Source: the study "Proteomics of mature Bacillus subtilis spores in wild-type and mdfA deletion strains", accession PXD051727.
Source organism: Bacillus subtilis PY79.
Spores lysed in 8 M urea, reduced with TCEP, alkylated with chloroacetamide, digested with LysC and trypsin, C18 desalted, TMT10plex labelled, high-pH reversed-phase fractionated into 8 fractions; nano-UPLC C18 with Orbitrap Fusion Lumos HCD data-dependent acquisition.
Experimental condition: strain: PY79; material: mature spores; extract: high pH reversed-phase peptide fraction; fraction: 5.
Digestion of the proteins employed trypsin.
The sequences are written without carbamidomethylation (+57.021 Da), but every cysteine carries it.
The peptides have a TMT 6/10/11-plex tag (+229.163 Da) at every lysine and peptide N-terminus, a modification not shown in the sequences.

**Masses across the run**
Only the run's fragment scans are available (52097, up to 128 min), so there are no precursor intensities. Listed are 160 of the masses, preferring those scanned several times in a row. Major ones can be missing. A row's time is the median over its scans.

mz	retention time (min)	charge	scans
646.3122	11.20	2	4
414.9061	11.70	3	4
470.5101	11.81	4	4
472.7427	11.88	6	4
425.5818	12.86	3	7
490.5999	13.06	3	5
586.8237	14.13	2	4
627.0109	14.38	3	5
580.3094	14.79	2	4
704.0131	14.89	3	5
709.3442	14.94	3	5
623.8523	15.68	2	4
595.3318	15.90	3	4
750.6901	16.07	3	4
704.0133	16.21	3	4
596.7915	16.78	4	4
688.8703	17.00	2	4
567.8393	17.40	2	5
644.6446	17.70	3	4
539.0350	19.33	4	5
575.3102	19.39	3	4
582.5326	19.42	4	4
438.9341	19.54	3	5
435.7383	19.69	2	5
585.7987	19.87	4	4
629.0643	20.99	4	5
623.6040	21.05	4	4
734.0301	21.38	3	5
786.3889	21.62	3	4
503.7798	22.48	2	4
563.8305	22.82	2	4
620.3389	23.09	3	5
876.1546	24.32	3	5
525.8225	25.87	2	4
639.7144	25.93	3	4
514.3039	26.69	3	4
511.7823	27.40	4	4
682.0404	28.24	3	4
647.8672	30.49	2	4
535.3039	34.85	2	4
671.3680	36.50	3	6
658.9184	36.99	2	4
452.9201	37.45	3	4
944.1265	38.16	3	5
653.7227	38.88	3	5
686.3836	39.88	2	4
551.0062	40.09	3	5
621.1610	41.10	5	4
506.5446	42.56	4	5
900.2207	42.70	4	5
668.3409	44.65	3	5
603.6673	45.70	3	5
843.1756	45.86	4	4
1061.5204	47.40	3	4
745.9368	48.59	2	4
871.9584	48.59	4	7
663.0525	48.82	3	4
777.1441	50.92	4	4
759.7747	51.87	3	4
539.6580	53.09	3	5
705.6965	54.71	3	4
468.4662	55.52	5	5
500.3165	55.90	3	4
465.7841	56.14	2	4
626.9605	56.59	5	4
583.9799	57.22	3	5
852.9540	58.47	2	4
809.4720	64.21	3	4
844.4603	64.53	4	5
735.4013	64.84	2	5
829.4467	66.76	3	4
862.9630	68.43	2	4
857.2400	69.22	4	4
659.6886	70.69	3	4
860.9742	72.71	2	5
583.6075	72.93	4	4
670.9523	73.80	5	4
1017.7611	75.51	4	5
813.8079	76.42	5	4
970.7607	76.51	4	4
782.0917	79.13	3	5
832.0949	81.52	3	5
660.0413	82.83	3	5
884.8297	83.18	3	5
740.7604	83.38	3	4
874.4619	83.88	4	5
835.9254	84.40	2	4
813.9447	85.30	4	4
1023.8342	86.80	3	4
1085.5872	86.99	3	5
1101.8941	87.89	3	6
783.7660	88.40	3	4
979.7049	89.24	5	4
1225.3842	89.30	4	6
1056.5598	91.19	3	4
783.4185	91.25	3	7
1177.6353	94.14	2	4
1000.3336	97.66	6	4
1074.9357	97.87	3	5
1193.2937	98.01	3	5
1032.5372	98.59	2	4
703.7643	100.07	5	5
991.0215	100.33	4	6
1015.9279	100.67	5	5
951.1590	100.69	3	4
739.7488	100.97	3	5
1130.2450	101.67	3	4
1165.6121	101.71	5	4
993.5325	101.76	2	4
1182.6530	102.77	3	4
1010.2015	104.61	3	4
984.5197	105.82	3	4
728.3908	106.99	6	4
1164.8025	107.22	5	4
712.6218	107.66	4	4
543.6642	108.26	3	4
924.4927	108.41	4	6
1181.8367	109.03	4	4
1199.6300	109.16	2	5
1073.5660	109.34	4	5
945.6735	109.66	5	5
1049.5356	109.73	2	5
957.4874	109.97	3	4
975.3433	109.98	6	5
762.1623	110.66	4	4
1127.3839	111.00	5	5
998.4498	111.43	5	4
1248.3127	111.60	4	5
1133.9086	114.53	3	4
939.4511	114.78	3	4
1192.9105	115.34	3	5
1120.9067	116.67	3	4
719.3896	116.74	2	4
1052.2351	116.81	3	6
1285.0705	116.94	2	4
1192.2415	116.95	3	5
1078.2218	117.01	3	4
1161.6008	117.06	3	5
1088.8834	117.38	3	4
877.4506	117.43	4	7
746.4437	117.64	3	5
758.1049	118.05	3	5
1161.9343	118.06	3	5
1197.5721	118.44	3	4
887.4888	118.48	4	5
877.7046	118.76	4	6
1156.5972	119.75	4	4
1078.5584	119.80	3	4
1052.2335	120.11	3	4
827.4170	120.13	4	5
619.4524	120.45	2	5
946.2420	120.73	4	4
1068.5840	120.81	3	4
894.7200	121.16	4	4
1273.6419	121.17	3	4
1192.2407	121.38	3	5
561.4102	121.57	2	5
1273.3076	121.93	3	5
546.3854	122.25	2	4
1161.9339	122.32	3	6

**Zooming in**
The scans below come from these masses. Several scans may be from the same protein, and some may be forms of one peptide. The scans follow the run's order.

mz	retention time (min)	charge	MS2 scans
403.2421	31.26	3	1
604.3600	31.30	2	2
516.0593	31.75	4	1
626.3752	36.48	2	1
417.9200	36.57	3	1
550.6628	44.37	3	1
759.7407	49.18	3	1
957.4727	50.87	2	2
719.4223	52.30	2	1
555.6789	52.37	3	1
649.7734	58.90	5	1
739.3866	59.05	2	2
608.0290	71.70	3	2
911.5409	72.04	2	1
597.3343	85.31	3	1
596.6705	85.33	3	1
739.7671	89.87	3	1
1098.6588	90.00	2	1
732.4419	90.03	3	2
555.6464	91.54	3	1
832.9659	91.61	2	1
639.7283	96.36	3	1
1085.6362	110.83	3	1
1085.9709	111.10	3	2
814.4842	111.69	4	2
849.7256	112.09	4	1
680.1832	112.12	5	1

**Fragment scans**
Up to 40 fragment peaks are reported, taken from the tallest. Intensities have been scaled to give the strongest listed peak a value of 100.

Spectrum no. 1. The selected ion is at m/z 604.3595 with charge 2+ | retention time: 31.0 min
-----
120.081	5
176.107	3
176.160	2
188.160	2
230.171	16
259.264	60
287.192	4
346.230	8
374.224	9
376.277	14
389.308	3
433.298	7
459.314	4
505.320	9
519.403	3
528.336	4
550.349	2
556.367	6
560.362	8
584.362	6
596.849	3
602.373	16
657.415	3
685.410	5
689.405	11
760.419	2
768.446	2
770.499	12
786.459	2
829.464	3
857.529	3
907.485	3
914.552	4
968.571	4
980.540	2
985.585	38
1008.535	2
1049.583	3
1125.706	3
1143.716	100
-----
Assigned peaks: y1 +K at 376.277 | b1 +G at 287.192 | b2 +S at 374.224 | b4 +PI at 584.362 | b5 +T at 685.410 | y2-CH4SO at 459.314 | y3-CH4SO at 560.362 | y5-CH4SO at 770.499 | y6-CH4SO at 857.529 | b6-CH4SO at 768.446 | a2 at 346.230 | a4 at 556.367 | a5 at 657.415 | whole tag at 230.171
Candidates, best first:
1. GSPITM(+15.99)K | 90%

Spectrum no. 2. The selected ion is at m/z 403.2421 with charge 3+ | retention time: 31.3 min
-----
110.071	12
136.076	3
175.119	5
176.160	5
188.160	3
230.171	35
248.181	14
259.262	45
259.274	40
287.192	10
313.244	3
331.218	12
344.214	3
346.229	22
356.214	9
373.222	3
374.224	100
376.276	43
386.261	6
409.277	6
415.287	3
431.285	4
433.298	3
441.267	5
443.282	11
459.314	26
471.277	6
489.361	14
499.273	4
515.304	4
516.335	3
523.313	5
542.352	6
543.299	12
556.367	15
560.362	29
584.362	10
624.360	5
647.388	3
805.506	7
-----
Same neutral mass as scan 1, in a different charge state and at about the same time. Shared peaks include that scan's b1, b2, b4 and y1.
Assigned peaks: y1 +K at 376.276 | y2 +M(+15.99) at 523.313 | y3 +T at 624.360 | b1 +G at 287.192 | b2 +S at 374.224 | b3 +P at 471.277 | b4 +I at 584.362 | y2-CH4SO at 459.314 | y3-CH4SO at 560.362 | b2-H2O at 356.214 | a2 at 346.229 | a3 at 443.282 | a4 at 556.367 | whole tag at 230.171
Candidates, best first:
1. GSPITM(+15.99)K | 99%

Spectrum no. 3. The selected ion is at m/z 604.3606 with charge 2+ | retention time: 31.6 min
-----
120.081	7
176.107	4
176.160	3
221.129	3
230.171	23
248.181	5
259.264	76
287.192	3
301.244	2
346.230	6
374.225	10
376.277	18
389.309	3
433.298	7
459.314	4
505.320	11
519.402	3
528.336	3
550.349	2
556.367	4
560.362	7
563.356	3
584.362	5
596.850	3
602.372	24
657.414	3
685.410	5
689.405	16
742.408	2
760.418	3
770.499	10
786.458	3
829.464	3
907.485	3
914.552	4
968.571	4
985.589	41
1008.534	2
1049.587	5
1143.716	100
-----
Same neutral mass as scan 2, in a different charge state and at about the same time. Recurring here: scan 2's b1, b2, b4 and y1.
Assigned peaks: y1 +K at 376.277 | b1 +G at 287.192 | b2 +S at 374.225 | b4 +PI at 584.362 | b5 +T at 685.410 | y2-CH4SO at 459.314 | y3-CH4SO at 560.362 | y5-CH4SO at 770.499 | a2 at 346.230 | a4 at 556.367 | a5 at 657.414 | whole tag at 230.171
Candidates, best first:
1. GSPITM(+15.99)K | 90%

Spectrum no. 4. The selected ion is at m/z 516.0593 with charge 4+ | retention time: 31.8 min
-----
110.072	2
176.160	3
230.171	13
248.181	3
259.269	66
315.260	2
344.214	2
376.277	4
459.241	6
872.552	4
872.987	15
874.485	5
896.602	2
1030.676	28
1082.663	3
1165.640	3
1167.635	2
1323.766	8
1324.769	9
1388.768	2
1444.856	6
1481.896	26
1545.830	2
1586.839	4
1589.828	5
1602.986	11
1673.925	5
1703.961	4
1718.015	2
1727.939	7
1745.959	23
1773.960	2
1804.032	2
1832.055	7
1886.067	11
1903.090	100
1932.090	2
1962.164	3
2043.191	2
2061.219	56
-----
Assigned peaks: y1 +K at 376.277 | y3 +YK at 896.602 | y5 +GE at 1082.663 | y7 +YK at 1602.986 | y8 +D at 1718.015 | b1 +N at 344.214 | b2 +D at 459.241 | parent at 2061.219 | whole tag at 230.171
Candidates, best first:
1. NDYKGEYKK | 90%

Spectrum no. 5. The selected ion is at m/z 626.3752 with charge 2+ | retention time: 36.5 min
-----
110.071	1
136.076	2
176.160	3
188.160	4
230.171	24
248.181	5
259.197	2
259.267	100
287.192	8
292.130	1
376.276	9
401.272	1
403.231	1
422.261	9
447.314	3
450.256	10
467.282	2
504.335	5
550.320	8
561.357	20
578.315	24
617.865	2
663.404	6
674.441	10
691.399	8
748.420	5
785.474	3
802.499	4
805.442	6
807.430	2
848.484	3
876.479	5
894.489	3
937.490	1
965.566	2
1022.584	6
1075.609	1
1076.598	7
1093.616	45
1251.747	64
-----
Assigned peaks: y1 +K at 376.276 | y2 +A at 447.314 | y3 +G at 504.335 | y4 +G at 561.357 | y5 +I at 674.441 | y6 +Q at 802.499 | y7 +Y at 965.566 | b1 +G at 287.192 | b2 +Y at 450.256 | b3 +Q at 578.315 | b4 +I at 691.399 | b5 +G at 748.420 | b6 +G at 805.442 | b7 +A at 876.479 | y6-NH3 at 785.474 | a1 at 259.197 | a2 at 422.261 | a3 at 550.320 | a4 at 663.404 | a7 at 848.484 | parent-NH3^2+ at 617.865 | parent at 1251.747 | immonium Y at 136.076 | whole tag at 230.171
Candidates, best first:
1. GYQIGGAK | 99%

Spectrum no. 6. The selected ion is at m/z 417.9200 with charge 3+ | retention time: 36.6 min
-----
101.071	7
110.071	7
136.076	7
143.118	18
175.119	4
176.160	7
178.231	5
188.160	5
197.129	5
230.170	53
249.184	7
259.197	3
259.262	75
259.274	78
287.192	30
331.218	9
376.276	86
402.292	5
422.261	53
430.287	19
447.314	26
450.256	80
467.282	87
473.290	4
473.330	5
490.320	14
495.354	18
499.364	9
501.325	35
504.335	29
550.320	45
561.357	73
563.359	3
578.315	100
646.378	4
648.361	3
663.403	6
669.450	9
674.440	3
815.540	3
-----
The same neutral mass as scan 5, at another charge and at about the same time. Recurring here: that scan's b1, b2, b3, y1, y2, y3, y4 and y5.
Assigned peaks: y1 +K at 376.276 | y2 +A at 447.314 | y3 +G at 504.335 | y4 +G at 561.357 | y5 +I at 674.440 | b1 +G at 287.192 | b2 +Y at 450.256 | b3 +Q at 578.315 | y2-NH3 at 430.287 | a1 at 259.197 | a2 at 422.261 | a3 at 550.320 | immonium Q at 101.071 | immonium Y at 136.076 | whole tag at 230.170
Candidates, best first:
1. GYQIGGAK | 99%

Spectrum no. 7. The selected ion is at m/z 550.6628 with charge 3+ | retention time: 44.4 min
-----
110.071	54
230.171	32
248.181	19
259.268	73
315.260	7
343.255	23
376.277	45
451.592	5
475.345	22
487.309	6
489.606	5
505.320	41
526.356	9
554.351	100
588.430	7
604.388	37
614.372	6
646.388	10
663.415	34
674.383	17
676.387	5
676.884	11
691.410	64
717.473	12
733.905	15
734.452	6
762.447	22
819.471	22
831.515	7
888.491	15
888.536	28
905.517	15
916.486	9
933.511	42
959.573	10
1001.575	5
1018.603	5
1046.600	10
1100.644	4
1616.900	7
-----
Assigned peaks: y1 +K at 376.277 | y2 +E at 505.320 | y3 +V at 604.388 | y4 +L at 717.473 | y5 +N at 831.515 | y6 +G at 888.536 | y7 +A at 959.573 | b1 +L at 343.255 | b3 +PN at 554.351 | b4 +H at 691.410 | b5 +A at 762.447 | b6 +G at 819.471 | b7 +N at 933.511 | b8 +L at 1046.600 | y2-H2O at 487.309 | b4-NH3 at 674.383 | b7-NH3 at 916.486 | a1 at 315.260 | a3 at 526.356 | a4 at 663.415 | a5 at 734.452 | a7 at 905.517 | a8 at 1018.603 | immonium H at 110.071 | whole tag at 230.171
Candidates, best first:
1. LPNHAGNLVEK | 99%

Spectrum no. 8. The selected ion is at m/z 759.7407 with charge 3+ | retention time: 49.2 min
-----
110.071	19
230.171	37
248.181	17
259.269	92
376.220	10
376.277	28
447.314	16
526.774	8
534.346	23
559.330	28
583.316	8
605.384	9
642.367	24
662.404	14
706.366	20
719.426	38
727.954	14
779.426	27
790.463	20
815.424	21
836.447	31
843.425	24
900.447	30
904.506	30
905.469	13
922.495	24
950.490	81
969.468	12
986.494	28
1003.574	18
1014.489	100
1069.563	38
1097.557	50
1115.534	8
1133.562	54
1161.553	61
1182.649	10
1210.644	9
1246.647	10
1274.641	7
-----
Assigned peaks: y1 +K at 376.277 | y2 +A at 447.314 | y3 +S at 534.346 | y4 +A at 605.384 | y5 +G at 662.404 | y6 +G at 719.426 | y7 +A at 790.463 | y8 +N at 904.506 | y9 +V at 1003.574 | b3 +ISE at 559.330 | b4 +M(+15.99) at 706.366 | b5 +H at 843.425 | b6 +G at 900.447 | b7 +N at 1014.489 | b8 +F at 1161.553 | b9 +I at 1274.641 | b4-CH4SO at 642.367 | b5-CH4SO at 779.426 | b6-CH4SO at 836.447 | b7-CH4SO at 950.490 | b8-CH4SO at 1097.557 | b9-CH4SO at 1210.644 | a5 at 815.424 | a7 at 986.494 | a8 at 1133.562 | a9 at 1246.647 | immonium H at 110.071 | whole tag at 230.171
Candidates, best first:
1. ISEM(+15.99)HGNFIVNAGGASAK | 99%

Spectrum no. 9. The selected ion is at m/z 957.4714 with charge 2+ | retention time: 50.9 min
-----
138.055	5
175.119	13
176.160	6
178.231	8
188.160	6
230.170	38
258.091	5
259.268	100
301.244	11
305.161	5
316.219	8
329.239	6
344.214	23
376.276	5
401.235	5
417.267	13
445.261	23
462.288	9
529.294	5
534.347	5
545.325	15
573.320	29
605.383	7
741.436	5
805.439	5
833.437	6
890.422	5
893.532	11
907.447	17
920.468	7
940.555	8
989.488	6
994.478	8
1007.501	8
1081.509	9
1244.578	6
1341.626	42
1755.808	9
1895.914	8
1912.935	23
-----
Assigned peaks: y1 +R at 175.119 | y8 at 907.447 | y9 +S at 994.478 | y10 +S at 1081.509 | y11 +Y at 1244.578 | y12 +P at 1341.626 | b1 +N at 344.214 | b2 +T at 445.261 | b3 +Q at 573.320 | b5 +PY at 833.437 | b6 +S at 920.468 | b7 +S at 1007.501 | y2-NH3 at 305.161 | y8-NH3 at 890.422 | b7-H2O at 989.488 | a1 at 316.219 | a2 at 417.267 | a3 at 545.325 | a5 at 805.439 | int. PC at 258.091 | whole tag at 230.170
Candidates, best first:
1. NTQPYSSPCAGSIFR | 99%

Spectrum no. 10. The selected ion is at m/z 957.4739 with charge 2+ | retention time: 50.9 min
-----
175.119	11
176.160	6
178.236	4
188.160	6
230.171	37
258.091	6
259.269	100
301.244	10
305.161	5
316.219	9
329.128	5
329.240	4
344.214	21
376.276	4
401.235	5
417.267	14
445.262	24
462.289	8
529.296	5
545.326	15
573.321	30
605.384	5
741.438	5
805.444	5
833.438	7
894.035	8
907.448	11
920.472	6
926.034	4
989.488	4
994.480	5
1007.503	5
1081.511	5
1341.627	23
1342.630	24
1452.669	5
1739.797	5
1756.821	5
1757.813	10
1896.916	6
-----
Same precursor as scan 9 and at about the same time. Recurring here: scan 9's b5, b6, b7, y1, y8, y9, y10 and y12.
Assigned peaks: y1 +R at 175.119 | y8 at 907.448 | y9 +S at 994.480 | y10 +S at 1081.511 | y12 +PY at 1341.627 | b1 +N at 344.214 | b2 +T at 445.262 | b3 +Q at 573.321 | b5 +PY at 833.438 | b6 +S at 920.472 | b7 +S at 1007.503 | y2-NH3 at 305.161 | y13-NH3 at 1452.669 | b7-H2O at 989.488 | a1 at 316.219 | a2 at 417.267 | a3 at 545.326 | a5 at 805.444 | int. PC at 258.091 | int. PCA at 329.128 | whole tag at 230.171 | y12 13C at 1342.630
Candidates, best first:
1. NTQPYSSPCAGSIFR | 99%

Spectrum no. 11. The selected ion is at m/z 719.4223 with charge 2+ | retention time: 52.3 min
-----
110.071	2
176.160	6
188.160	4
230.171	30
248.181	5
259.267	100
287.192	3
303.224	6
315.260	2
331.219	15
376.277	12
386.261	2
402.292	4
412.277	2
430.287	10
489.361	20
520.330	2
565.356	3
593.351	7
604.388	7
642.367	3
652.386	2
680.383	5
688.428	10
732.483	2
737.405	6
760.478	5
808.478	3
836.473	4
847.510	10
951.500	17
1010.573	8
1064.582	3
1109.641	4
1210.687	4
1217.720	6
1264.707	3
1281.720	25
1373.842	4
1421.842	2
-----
Assigned peaks: y1 +K at 376.277 | y3 +SG at 520.330 | y5 +IV at 732.483 | y6 +D at 847.510 | b1 +T at 331.219 | b4-CH4SO at 642.367 | a1 at 303.224 | whole tag at 230.171
Candidates, best first:
1. TM(+15.99)LDIVSGK | 80%

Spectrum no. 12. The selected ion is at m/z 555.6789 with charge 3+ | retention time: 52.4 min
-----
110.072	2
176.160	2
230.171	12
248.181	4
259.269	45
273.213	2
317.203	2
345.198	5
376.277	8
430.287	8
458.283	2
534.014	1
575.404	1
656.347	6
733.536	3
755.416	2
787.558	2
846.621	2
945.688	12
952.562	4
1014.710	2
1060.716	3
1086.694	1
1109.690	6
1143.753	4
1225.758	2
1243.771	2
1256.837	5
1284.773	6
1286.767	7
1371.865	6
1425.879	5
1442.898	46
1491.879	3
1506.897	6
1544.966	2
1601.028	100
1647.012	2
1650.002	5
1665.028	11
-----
Assigned peaks: y1 +K at 376.277 | y2 +K at 733.536 | y3 +I at 846.621 | y4 +V at 945.688 | y5 +D at 1060.716 | b1 +D at 345.198 | b2 +I at 458.283 | y6-CH4SO at 1143.753 | y7-CH4SO at 1256.837 | b4-CH4SO at 656.347 | b5-CH4SO at 755.416 | b7-CH4SO at 1225.758 | a1 at 317.203 | a2 at 430.287 | parent at 1665.028 | whole tag at 230.171
Candidates, best first:
1. DIM(+15.99)DVIKK | 90%

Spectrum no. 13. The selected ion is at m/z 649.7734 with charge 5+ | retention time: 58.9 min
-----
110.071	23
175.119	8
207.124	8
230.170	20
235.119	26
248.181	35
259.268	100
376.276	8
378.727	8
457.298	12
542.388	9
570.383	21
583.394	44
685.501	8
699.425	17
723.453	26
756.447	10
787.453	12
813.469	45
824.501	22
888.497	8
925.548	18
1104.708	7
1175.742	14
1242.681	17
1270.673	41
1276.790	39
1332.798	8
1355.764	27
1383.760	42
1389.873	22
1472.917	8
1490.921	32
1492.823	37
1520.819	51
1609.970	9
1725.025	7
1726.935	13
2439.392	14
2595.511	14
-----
Assigned peaks: none
Candidates, best first: not identified

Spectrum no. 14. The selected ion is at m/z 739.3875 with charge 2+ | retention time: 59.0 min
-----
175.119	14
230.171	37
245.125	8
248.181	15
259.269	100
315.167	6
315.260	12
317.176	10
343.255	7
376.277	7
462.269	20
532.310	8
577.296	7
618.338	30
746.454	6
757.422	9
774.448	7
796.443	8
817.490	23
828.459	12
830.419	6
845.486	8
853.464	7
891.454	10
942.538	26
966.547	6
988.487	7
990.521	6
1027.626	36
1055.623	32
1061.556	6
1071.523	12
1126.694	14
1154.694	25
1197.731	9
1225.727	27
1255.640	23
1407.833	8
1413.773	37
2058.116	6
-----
Assigned peaks: y1 +R at 175.119 | y5 at 618.338 | y7 +PD at 830.419 | y9 +AS at 988.487 | b1 +L at 343.255 | y2-NH3 at 245.125 | y10-CH4SO at 1071.523 | b6-CH4SO at 796.443 | b7-CH4SO at 853.464 | b8-CH4SO at 966.547 | a1 at 315.260 | whole tag at 230.171
Candidates, best first:
1. LM(+15.99)ASPDGLWSR | 90%
Likely also present: YRPQAPIVAVTVNDSISR, 3+, precursor 739.08. Ions: y4 at 462.269 | y5 at 577.296 | b4 at 774.448 | b5 at 845.486 | y8 at 891.454 | b6 at 942.538 | y9 at 990.521 | b7 at 1055.623 | y10 at 1061.556 | b8 at 1154.694 | b9 at 1225.727

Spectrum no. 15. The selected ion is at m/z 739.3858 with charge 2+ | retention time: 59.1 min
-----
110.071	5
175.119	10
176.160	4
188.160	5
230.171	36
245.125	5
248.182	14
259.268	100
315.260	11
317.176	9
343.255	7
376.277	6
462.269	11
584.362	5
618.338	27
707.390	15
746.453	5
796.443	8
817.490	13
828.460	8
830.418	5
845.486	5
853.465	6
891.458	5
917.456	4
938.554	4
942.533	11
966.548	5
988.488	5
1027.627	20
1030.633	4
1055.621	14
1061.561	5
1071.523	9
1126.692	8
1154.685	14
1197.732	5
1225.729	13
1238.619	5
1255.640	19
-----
The same precursor as scan 14 and at about the same time. The peaks in common include that scan's b1, y1, y5, y7 and y9.
Assigned peaks: y1 +R at 175.119 | y5 at 618.338 | y7 +PD at 830.418 | y9 +AS at 988.488 | b1 +L at 343.255 | b7 at 917.456 | y2-NH3 at 245.125 | y10-CH4SO at 1071.523 | b4-CH4SO at 584.362 | b6-CH4SO at 796.443 | b7-CH4SO at 853.465 | b8-CH4SO at 966.548 | a1 at 315.260 | parent-CH4SO^2+ at 707.390 | whole tag at 230.171
Candidates, best first:
1. LM(+15.99)ASPDGLWSR | 99%
Likely also present: YRPQAPIVAVTVNDSISR, 3+, precursor 739.08. Ions: y4 at 462.269 | b5 at 845.486 | y8 at 891.458 | b6 at 942.533 | b7 at 1055.621 | y10 at 1061.561 | b8 at 1154.685 | b9 at 1225.729

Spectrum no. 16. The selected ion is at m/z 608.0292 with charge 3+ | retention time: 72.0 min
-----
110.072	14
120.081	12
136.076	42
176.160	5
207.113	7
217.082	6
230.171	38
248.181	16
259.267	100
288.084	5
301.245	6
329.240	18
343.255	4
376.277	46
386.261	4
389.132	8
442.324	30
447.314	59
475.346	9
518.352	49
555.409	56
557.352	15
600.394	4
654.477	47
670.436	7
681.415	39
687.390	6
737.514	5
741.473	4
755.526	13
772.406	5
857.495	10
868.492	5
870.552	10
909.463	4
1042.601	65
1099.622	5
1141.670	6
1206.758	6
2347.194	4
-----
Assigned peaks: y1 +K at 376.277 | y2 +A at 447.314 | y3 +A at 518.352 | y4 +Y at 681.415 | b1 +V at 329.240 | b2 +I at 442.324 | b3 +L at 555.409 | b4 +V at 654.477 | b5 +T at 755.526 | b6 +D at 870.552 | b8 +GD at 1042.601 | b9 +V at 1141.670 | b5-H2O at 737.514 | a1 at 301.245 | int. TD at 217.082 | int. DGD at 288.084 | int. TDGD at 389.132 | immonium Y at 136.076 | whole tag at 230.171
Candidates, best first:
1. VILVTDGDVYAAK | 99%

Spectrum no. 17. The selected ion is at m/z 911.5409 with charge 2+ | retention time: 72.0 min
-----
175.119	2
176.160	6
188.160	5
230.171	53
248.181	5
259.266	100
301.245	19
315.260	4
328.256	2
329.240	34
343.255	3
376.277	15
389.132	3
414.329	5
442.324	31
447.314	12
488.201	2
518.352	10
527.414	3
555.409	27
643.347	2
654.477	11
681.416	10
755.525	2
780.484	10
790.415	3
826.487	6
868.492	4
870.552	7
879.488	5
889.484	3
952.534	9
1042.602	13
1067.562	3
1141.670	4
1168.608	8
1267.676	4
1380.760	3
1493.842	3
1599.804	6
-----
The same neutral mass as scan 16, in a different charge state and at about the same time. Recurring here: scan 16's b5, b6, b8, b9, y1, y2, y3 and y4.
Assigned peaks: y1 +K at 376.277 | y2 +A at 447.314 | y3 +A at 518.352 | y4 +Y at 681.416 | y5 +V at 780.484 | y7 +GD at 952.534 | y8 +D at 1067.562 | y9 +T at 1168.608 | y10 +V at 1267.676 | y11 +L at 1380.760 | y12 +I at 1493.842 | b1 +V at 329.240 | b2 +I at 442.324 | b3 +L at 555.409 | b4 +V at 654.477 | b5 +T at 755.525 | b6 +D at 870.552 | b8 +GD at 1042.602 | b9 +V at 1141.670 | a1 at 301.245 | a2 at 414.329 | a3 at 527.414 | int. TDGD at 389.132 | whole tag at 230.171
Candidates, best first:
1. VILVTDGDVYAAK | 99%

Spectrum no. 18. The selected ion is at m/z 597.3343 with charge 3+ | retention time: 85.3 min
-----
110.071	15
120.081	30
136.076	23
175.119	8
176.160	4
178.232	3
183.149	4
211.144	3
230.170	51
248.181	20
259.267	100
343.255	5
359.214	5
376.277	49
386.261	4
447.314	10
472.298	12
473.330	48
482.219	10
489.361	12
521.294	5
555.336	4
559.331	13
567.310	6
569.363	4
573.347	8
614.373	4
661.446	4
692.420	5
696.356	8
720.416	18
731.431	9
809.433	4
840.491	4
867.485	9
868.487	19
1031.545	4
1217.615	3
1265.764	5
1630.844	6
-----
Assigned peaks: y1 +K at 376.277 | y2 +P at 473.330 | b1 +E at 359.214 | b2 +I at 472.298 | b3 +T at 573.347 | b4 +F at 720.416 | b5 +F at 867.485 | b3-H2O at 555.336 | a4 at 692.420 | immonium F at 120.081 | immonium Y at 136.076 | whole tag at 230.170 | b5 13C at 868.487
Candidates, best first:
1. EITFFYADVPK via the M+2 peak | 90%

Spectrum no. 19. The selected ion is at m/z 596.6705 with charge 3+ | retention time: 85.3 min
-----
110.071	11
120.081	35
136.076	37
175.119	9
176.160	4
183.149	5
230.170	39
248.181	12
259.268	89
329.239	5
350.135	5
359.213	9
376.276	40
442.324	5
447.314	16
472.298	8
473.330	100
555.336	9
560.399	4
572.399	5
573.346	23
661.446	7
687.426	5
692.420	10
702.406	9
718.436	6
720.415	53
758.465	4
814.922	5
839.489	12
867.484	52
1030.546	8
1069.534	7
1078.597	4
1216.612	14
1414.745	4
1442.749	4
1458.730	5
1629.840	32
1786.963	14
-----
Assigned peaks: y1 +K at 376.276 | y2 +P at 473.330 | y3 +V at 572.399 | y4 +D at 687.426 | y5 +A at 758.465 | b1 +E at 359.213 | b2 +I at 472.298 | b3 +T at 573.346 | b4 +F at 720.415 | b5 +F at 867.484 | b6 +Y at 1030.546 | b8 +AD at 1216.612 | b3-H2O at 555.336 | b4-H2O at 702.406 | a4 at 692.420 | a5 at 839.489 | int. YAD at 350.135 | immonium F at 120.081 | immonium Y at 136.076 | whole tag at 230.170
Candidates, best first:
1. EITFFYADVPK | 99%

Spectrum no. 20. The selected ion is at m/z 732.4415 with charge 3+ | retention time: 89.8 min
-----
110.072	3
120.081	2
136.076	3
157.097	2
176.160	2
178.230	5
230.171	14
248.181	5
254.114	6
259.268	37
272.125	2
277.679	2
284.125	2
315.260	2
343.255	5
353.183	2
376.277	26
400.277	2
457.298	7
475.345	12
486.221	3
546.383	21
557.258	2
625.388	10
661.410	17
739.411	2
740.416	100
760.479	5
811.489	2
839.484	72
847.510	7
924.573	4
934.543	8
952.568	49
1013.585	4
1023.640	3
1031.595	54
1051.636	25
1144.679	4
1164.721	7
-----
Assigned peaks: y1 +K at 376.277 | y2 +V at 475.345 | y3 +A at 546.383 | y4 +D at 661.410 | y5 +V at 760.479 | y6 +S at 847.510 | y7 +S at 934.543 | y8 +P at 1031.595 | y9 +I at 1144.679 | b1 +I at 343.255 | b2 +G at 400.277 | b3 +G at 457.298 | b5 +PA at 625.388 | b6 +D at 740.416 | b7 +V at 839.484 | b8 +L at 952.568 | b9 +V at 1051.636 | b10 +I at 1164.721 | y8-H2O at 1013.585 | a1 at 315.260 | a7 at 811.489 | a8 at 924.573 | a9 at 1023.640 | int. PSS-H2O at 254.114 | int. PSS at 272.125 | int. PAD at 284.125 | int. PSSVD at 486.221 | int. PSSVDA at 557.258 | whole tag at 230.171
Candidates, best first:
1. IGGPADVLVIPSSVDAVK | 99%

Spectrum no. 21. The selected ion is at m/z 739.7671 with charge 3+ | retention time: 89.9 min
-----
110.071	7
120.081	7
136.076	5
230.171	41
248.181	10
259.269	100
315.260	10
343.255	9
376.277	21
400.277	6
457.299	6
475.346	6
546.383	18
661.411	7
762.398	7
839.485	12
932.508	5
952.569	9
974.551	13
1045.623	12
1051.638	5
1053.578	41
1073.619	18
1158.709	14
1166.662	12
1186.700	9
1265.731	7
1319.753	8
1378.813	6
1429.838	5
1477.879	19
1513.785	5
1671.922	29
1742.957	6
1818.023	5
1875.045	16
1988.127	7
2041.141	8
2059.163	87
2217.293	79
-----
Assigned peaks: none
Candidates, best first: unidentified

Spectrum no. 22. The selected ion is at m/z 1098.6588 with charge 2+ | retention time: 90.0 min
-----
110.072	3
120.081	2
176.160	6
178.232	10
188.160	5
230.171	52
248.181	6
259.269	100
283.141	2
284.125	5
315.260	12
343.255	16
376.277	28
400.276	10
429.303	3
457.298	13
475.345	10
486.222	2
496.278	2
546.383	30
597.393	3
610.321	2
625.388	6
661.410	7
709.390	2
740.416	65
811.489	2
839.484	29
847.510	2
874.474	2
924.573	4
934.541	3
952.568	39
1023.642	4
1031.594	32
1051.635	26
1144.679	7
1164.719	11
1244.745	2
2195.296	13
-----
Assigned peaks: y1 +K at 376.277 | y2 +V at 475.345 | y3 +A at 546.383 | y4 +D at 661.410 | y6 +SV at 847.510 | y7 +S at 934.541 | y8 +P at 1031.594 | y9 +I at 1144.679 | b1 +I at 343.255 | b2 +G at 400.276 | b3 +G at 457.298 | b5 +PA at 625.388 | b6 +D at 740.416 | b7 +V at 839.484 | b8 +L at 952.568 | b9 +V at 1051.635 | b10 +I at 1164.719 | a1 at 315.260 | a3 at 429.303 | a5 at 597.393 | a7 at 811.489 | a8 at 924.573 | a9 at 1023.642 | parent at 2195.296 | int. GGPA at 283.141 | int. PAD at 284.125 | int. PSSVD at 486.222 | int. PADVL at 496.278 | whole tag at 230.171
Candidates, best first:
1. IGGPADVLVIPSSVDAVK via the M+1 peak | 99%

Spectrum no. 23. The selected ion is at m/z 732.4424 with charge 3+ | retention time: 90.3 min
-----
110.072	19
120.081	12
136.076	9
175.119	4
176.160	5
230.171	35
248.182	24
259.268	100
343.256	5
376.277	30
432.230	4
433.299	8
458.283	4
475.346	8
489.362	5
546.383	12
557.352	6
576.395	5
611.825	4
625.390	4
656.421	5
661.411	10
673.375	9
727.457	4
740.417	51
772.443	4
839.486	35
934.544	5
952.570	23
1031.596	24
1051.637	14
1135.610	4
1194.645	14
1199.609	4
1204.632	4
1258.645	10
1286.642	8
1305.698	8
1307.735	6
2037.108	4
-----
The same precursor as scan 20. The peaks in common include scan 20's b8, b9, y1, y2, y3, y4, y7 and y8.
Assigned peaks: y1 +K at 376.277 | y2 +V at 475.346 | y3 +A at 546.383 | y4 +D at 661.411 | y7 +SSV at 934.544 | y8 +P at 1031.596 | b1 +I at 343.256 | b5 at 625.390 | b6 +D at 740.417 | b7 +V at 839.486 | b8 +L at 952.570 | b9 +V at 1051.637 | whole tag at 230.171
Candidates, best first:
1. IGGPADVLVIPSSVDAVK | 99%

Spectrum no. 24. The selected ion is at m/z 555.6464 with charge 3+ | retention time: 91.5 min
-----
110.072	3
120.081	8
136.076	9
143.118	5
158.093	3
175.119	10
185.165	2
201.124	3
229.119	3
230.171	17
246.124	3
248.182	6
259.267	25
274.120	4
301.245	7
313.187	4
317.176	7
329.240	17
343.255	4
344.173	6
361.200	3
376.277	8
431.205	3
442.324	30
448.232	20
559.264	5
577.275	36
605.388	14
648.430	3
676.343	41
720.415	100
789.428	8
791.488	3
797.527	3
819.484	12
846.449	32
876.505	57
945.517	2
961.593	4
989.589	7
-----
Assigned peaks: y1 +R at 175.119 | y2 +W at 361.200 | y3 +S at 448.232 | y4 +E at 577.275 | y5 +V at 676.343 | y6 +L at 789.428 | y7 +G at 846.449 | y8 +V at 945.517 | b1 +V at 329.240 | b2 +L at 442.324 | b3 +Y at 605.388 | b4 +D at 720.415 | b5 +V at 819.484 | b6 +G at 876.505 | b7 +L at 989.589 | y1-NH3 at 158.093 | y2-NH3 at 344.173 | y3-NH3 at 431.205 | y4-H2O at 559.264 | a1 at 301.245 | a5 at 791.488 | a7 at 961.593 | int. VE-CO at 201.124 | int. VE at 229.119 | int. SW-CO at 246.124 | int. SW at 274.120 | immonium Y at 136.076 | whole tag at 230.171
Candidates, best first:
1. VLYDVGLVESWR | 99%

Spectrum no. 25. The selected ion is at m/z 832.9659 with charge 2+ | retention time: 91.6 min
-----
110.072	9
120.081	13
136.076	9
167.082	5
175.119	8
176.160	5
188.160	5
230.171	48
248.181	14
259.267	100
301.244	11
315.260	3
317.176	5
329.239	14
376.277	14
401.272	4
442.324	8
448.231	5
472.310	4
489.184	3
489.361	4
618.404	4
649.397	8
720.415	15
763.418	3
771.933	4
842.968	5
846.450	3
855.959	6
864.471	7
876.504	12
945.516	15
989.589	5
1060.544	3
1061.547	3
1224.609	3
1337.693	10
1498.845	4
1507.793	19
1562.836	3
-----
The same neutral mass as scan 24, in a different charge state and at about the same time. Shared peaks include scan 24's b2, b4, b6, b7, y1, y3, y7 and y8.
Assigned peaks: y1 +R at 175.119 | y3 +SW at 448.231 | y7 at 846.450 | y8 +V at 945.516 | y9 +D at 1060.544 | b1 +V at 329.239 | b2 +L at 442.324 | b4 +YD at 720.415 | b6 +VG at 876.504 | b7 +L at 989.589 | a1 at 301.244 | immonium Y at 136.076 | whole tag at 230.171 | y9 13C at 1061.547
Candidates, best first:
1. VLYDVGLVESWR | 99%

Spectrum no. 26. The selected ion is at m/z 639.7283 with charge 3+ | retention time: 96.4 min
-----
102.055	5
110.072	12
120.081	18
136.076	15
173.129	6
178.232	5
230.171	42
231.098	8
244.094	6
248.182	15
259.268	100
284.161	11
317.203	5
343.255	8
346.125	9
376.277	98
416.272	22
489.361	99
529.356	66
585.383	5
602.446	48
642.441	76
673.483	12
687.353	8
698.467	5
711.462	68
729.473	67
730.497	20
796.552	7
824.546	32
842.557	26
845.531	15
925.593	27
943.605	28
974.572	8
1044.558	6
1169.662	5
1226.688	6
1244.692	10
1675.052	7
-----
Assigned peaks: y1 +K at 376.277 | y2 +L at 489.361 | y3 +L at 602.446 | y4 +A at 673.483 | y6 +DG at 845.531 | y7 +E at 974.572 | b1 +S at 317.203 | b2 +V at 416.272 | b3 +L at 529.356 | b4 +I at 642.441 | b5 +S at 729.473 | b6 +L at 842.557 | b7 +T at 943.605 | b10 +EDG at 1244.692 | b5-H2O at 711.462 | b6-H2O at 824.546 | b7-H2O at 925.593 | b9-H2O at 1169.662 | b10-H2O at 1226.688 | int. TE at 231.098 | int. DGA at 244.094 | int. TED at 346.125 | immonium E at 102.055 | whole tag at 230.171
Candidates, best first:
1. SVLISLTEDGALLK | 99%

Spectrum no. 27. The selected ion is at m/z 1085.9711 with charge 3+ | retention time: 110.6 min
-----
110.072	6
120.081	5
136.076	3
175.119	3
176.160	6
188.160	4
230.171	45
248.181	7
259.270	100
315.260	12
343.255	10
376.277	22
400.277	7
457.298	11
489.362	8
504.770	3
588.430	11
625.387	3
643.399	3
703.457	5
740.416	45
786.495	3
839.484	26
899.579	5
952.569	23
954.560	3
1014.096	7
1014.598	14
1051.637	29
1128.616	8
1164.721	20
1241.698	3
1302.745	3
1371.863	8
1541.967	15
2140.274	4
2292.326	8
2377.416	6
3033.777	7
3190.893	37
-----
Assigned peaks: y1 +K at 376.277 | y2 +I at 489.362 | y3 +V at 588.430 | y4 +D at 703.457 | b1 +I at 343.255 | b2 +G at 400.277 | b3 +G at 457.298 | b5 +PA at 625.387 | b6 +D at 740.416 | b7 +V at 839.484 | b8 +L at 952.569 | b9 +V at 1051.637 | b10 +I at 1164.721 | b19 at 2292.326 | y5-CH4SO at 786.495 | y6-CH4SO at 899.579 | y8-CH4SO at 1371.863 | y10-CH4SO at 1541.967 | y16-CH4SO at 2140.274 | a1 at 315.260 | int. DAVK at 643.399 | whole tag at 230.171
Candidates, best first:
1. IGGPADVLVIPSSVDAVKDIM(+15.99)DVIK via the M+1 peak | 99%

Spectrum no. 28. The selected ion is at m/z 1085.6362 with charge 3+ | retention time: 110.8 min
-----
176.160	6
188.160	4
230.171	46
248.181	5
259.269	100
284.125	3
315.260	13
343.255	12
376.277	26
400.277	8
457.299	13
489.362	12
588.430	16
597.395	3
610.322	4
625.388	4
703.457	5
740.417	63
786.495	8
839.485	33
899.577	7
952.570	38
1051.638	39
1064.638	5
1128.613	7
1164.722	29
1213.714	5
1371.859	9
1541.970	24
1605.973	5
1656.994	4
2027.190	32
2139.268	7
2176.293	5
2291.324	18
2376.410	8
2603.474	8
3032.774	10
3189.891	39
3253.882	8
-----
Relative to scan 23, this peptide measures about 1059.58 Da heavier. The peaks in common include scan 23's b1, b5, b6, b7, b8, b9 and y1. Shifted by that mass: scan 23's y3 to 1605.973 (y10 here).
Assigned peaks: y1 +K at 376.277 | y2 +I at 489.362 | y3 +V at 588.430 | y4 +D at 703.457 | y10 at 1605.973 | b1 +I at 343.255 | b2 +G at 400.277 | b3 +G at 457.299 | b5 +PA at 625.388 | b6 +D at 740.417 | b7 +V at 839.485 | b8 +L at 952.570 | b9 +V at 1051.638 | b10 +I at 1164.722 | y5-CH4SO at 786.495 | y6-CH4SO at 899.577 | y8-CH4SO at 1371.859 | y10-CH4SO at 1541.970 | y11-CH4SO at 1656.994 | y15-CH4SO at 2027.190 | b22-CH4SO at 2603.474 | a1 at 315.260 | a5 at 597.395 | int. PAD at 284.125 | whole tag at 230.171
Candidates, best first:
1. IGGPADVLVIPSSVDAVKDIM(+15.99)DVIK | 99%

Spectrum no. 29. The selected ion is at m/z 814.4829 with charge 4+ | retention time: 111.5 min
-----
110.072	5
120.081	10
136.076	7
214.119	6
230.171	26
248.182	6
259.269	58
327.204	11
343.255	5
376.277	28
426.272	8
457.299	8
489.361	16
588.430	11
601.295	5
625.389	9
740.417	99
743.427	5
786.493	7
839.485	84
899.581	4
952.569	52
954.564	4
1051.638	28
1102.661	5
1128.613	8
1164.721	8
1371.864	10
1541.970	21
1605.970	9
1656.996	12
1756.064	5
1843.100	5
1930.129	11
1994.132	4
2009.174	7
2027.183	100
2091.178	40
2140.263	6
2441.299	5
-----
The same neutral mass as scan 28, at another charge. The peaks in common include that scan's b7, b8, b9, b10, y1, y2, y3 and y10.
Assigned peaks: y1 +K at 376.277 | y2 +I at 489.361 | y3 +V at 588.430 | y10 at 1605.970 | y14 at 1994.132 | y15 +P at 2091.178 | b1 +I at 343.255 | b3 +GG at 457.299 | b5 +PA at 625.389 | b6 +D at 740.417 | b7 +V at 839.485 | b8 +L at 952.569 | b9 +V at 1051.638 | b10 +I at 1164.721 | y5-CH4SO at 786.493 | y6-CH4SO at 899.581 | y8-CH4SO at 1371.864 | y10-CH4SO at 1541.970 | y11-CH4SO at 1656.996 | y12-CH4SO at 1756.064 | y13-CH4SO at 1843.100 | y14-CH4SO at 1930.129 | y15-CH4SO at 2027.183 | y16-CH4SO at 2140.263 | whole tag at 230.171
Candidates, best first:
1. IGGPADVLVIPSSVDAVKDIM(+15.99)DVIK | 90%

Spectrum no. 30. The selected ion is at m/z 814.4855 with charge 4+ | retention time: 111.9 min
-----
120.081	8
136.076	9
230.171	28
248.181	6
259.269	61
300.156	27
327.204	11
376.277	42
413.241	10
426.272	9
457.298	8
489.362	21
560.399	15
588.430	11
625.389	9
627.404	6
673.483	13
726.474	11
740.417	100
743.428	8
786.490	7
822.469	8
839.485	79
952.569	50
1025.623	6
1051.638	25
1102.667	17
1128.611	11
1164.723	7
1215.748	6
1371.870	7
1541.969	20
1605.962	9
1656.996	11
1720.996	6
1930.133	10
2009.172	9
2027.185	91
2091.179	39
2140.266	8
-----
Same precursor as scan 29 and at about the same time. Recurring here: scan 29's b8, b9, b10, y1, y2, y3, y10 and y15.
Assigned peaks: y1 +K at 376.277 | y2 +I at 489.362 | y3 +V at 588.430 | y10 at 1605.962 | y15 at 2091.179 | b3 +IGG at 457.298 | b5 +PA at 625.389 | b6 +D at 740.417 | b7 +V at 839.485 | b8 +L at 952.569 | b9 +V at 1051.638 | b10 +I at 1164.723 | y5-CH4SO at 786.490 | y8-CH4SO at 1371.870 | y10-CH4SO at 1541.969 | y11-CH4SO at 1656.996 | y14-CH4SO at 1930.133 | y15-CH4SO at 2027.185 | y16-CH4SO at 2140.266 | whole tag at 230.171
Candidates, best first:
1. IGGPADVLVIPSSVDAVKDIM(+15.99)DVIK | 90%

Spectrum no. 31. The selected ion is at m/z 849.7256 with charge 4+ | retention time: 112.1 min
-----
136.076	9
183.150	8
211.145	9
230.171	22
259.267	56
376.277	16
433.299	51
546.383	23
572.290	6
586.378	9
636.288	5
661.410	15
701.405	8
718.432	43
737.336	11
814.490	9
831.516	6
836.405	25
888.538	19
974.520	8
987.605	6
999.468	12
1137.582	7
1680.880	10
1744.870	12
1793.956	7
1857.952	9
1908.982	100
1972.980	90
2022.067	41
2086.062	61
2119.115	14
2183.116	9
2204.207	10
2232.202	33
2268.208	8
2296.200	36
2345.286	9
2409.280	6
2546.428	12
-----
Assigned peaks: y1 +K at 376.277 | y2 +G at 433.299 | y3 +I at 546.383 | y4 +D at 661.410 | y5 +G at 718.432 | y6 +I at 831.516 | y7 +G at 888.538 | y8 +V at 987.605 | b4 at 636.288 | b5 +T at 737.336 | b6 +V at 836.405 | b7 +Y at 999.468 | b11 at 1744.870 | b12 +L at 1857.952 | b13 +D at 1972.980 | b14 +L at 2086.062 | b15 +P at 2183.116 | b16 +L at 2296.200 | b17 +I at 2409.280 | y5-NH3 at 701.405 | y6-NH3 at 814.490 | b4-CH4SO at 572.290 | b11-CH4SO at 1680.880 | b12-CH4SO at 1793.956 | b13-CH4SO at 1908.982 | b14-CH4SO at 2022.067 | b15-CH4SO at 2119.115 | b16-CH4SO at 2232.202 | b17-CH4SO at 2345.286 | a16 at 2268.208 | int. LP-CO at 183.150 | int. LP at 211.145 | int. LDK at 586.378 | immonium Y at 136.076 | whole tag at 230.171
Candidates, best first:
1. M(+15.99)SGDTVYCLDKLDLPLIVGIGDIGK | 99%

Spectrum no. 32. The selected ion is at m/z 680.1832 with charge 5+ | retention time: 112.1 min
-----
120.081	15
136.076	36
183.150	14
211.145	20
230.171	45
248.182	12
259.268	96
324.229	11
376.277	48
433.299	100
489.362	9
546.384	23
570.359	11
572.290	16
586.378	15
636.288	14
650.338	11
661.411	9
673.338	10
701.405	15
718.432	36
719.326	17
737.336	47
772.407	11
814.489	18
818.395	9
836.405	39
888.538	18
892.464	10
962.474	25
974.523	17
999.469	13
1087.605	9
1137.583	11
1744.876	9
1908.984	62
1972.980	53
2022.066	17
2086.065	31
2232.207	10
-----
Assigned peaks: y1 +K at 376.277 | y2 +G at 433.299 | y3 +I at 546.384 | y4 +D at 661.411 | y5 +G at 718.432 | y7 +GI at 888.538 | b4 at 636.288 | b5 +T at 737.336 | b6 +V at 836.405 | b7 +Y at 999.469 | b11 at 1744.876 | b13 +LD at 1972.980 | b14 +L at 2086.065 | y5-NH3 at 701.405 | y6-NH3 at 814.489 | b4-CH4SO at 572.290 | b5-CH4SO at 673.338 | b5-H2O at 719.326 | b6-CH4SO at 772.407 | b6-H2O at 818.395 | b13-CH4SO at 1908.984 | b14-CH4SO at 2022.066 | b16-CH4SO at 2232.207 | int. LP-CO at 183.150 | int. LP at 211.145 | int. LPL at 324.229 | int. LDK at 586.378 | immonium Y at 136.076 | whole tag at 230.171
Candidates, best first:
1. M(+15.99)SGDTVYCLDKLDLPLIVGIGDIGK via the M+1 peak | 99%

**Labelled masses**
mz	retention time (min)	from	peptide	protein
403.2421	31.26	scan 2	GSPITM(+15.99)K	spoVAEA
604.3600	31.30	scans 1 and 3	GSPITM(+15.99)K	spoVAEA
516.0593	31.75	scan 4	NDYKGEYKK	yvcA
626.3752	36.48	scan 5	GYQIGGAK	murB
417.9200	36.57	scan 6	GYQIGGAK	murB
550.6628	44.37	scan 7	LPNHAGNLVEK	murB
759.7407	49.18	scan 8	ISEM(+15.99)HGNFIVNAGGASAK	murB
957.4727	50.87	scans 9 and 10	NTQPYSSPCAGSIFR	murB
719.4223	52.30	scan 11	TM(+15.99)LDIVSGK (uncertain)	yvcA, if the peptide is right
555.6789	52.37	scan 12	DIM(+15.99)DVIKK	murB
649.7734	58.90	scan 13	unknown	-
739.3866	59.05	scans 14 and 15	LM(+15.99)ASPDGLWSR	skfC
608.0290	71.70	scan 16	VILVTDGDVYAAK	spoVAEA
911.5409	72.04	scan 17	VILVTDGDVYAAK	spoVAEA
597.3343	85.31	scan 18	EITFFYADVPK via the M+2 peak	skfC
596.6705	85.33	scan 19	EITFFYADVPK	skfC
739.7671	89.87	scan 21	unknown	-
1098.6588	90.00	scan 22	IGGPADVLVIPSSVDAVK via the M+1 peak	murB
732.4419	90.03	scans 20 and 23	IGGPADVLVIPSSVDAVK	murB
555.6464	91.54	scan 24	VLYDVGLVESWR	skfC
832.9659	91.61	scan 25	VLYDVGLVESWR	skfC
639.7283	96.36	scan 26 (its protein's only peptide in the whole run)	SVLISLTEDGALLK	ohrR (rests on one peptide)
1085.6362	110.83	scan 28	IGGPADVLVIPSSVDAVKDIM(+15.99)DVIK	murB
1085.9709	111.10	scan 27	IGGPADVLVIPSSVDAVKDIM(+15.99)DVIK via the M+1 peak	murB
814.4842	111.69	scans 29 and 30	IGGPADVLVIPSSVDAVKDIM(+15.99)DVIK	murB
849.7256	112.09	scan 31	M(+15.99)SGDTVYCLDKLDLPLIVGIGDIGK	spoVAEA
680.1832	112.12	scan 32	M(+15.99)SGDTVYCLDKLDLPLIVGIGDIGK via the M+1 peak	spoVAEA

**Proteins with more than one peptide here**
- Scans 1, 2, 3, 16, 17, 31 and 32: 3 peptides of Stage V sporulation protein AE (spoVAEA, P40870). These scans cover residues 7-19, 136-160 and 170-176 of its 203 residues.
- Scans 5, 6, 7, 8, 9, 10, 12, 20, 22, 23, 27, 28, 29 and 30: 7 peptides of UDP-N-acetylenolpyruvoylglucosamine reductase (murB, P18579). These scans cover residues 30-55, 214-228, 231-241 and 246-271 of its 303 residues.
- Scans 14, 15, 18, 19, 24 and 25: 3 peptides of Sporulation-killing factor biosynthesis protein SkfC (skfC, O31425). These scans cover residues 85-96, 115-125 and 144-154 of its 496 residues.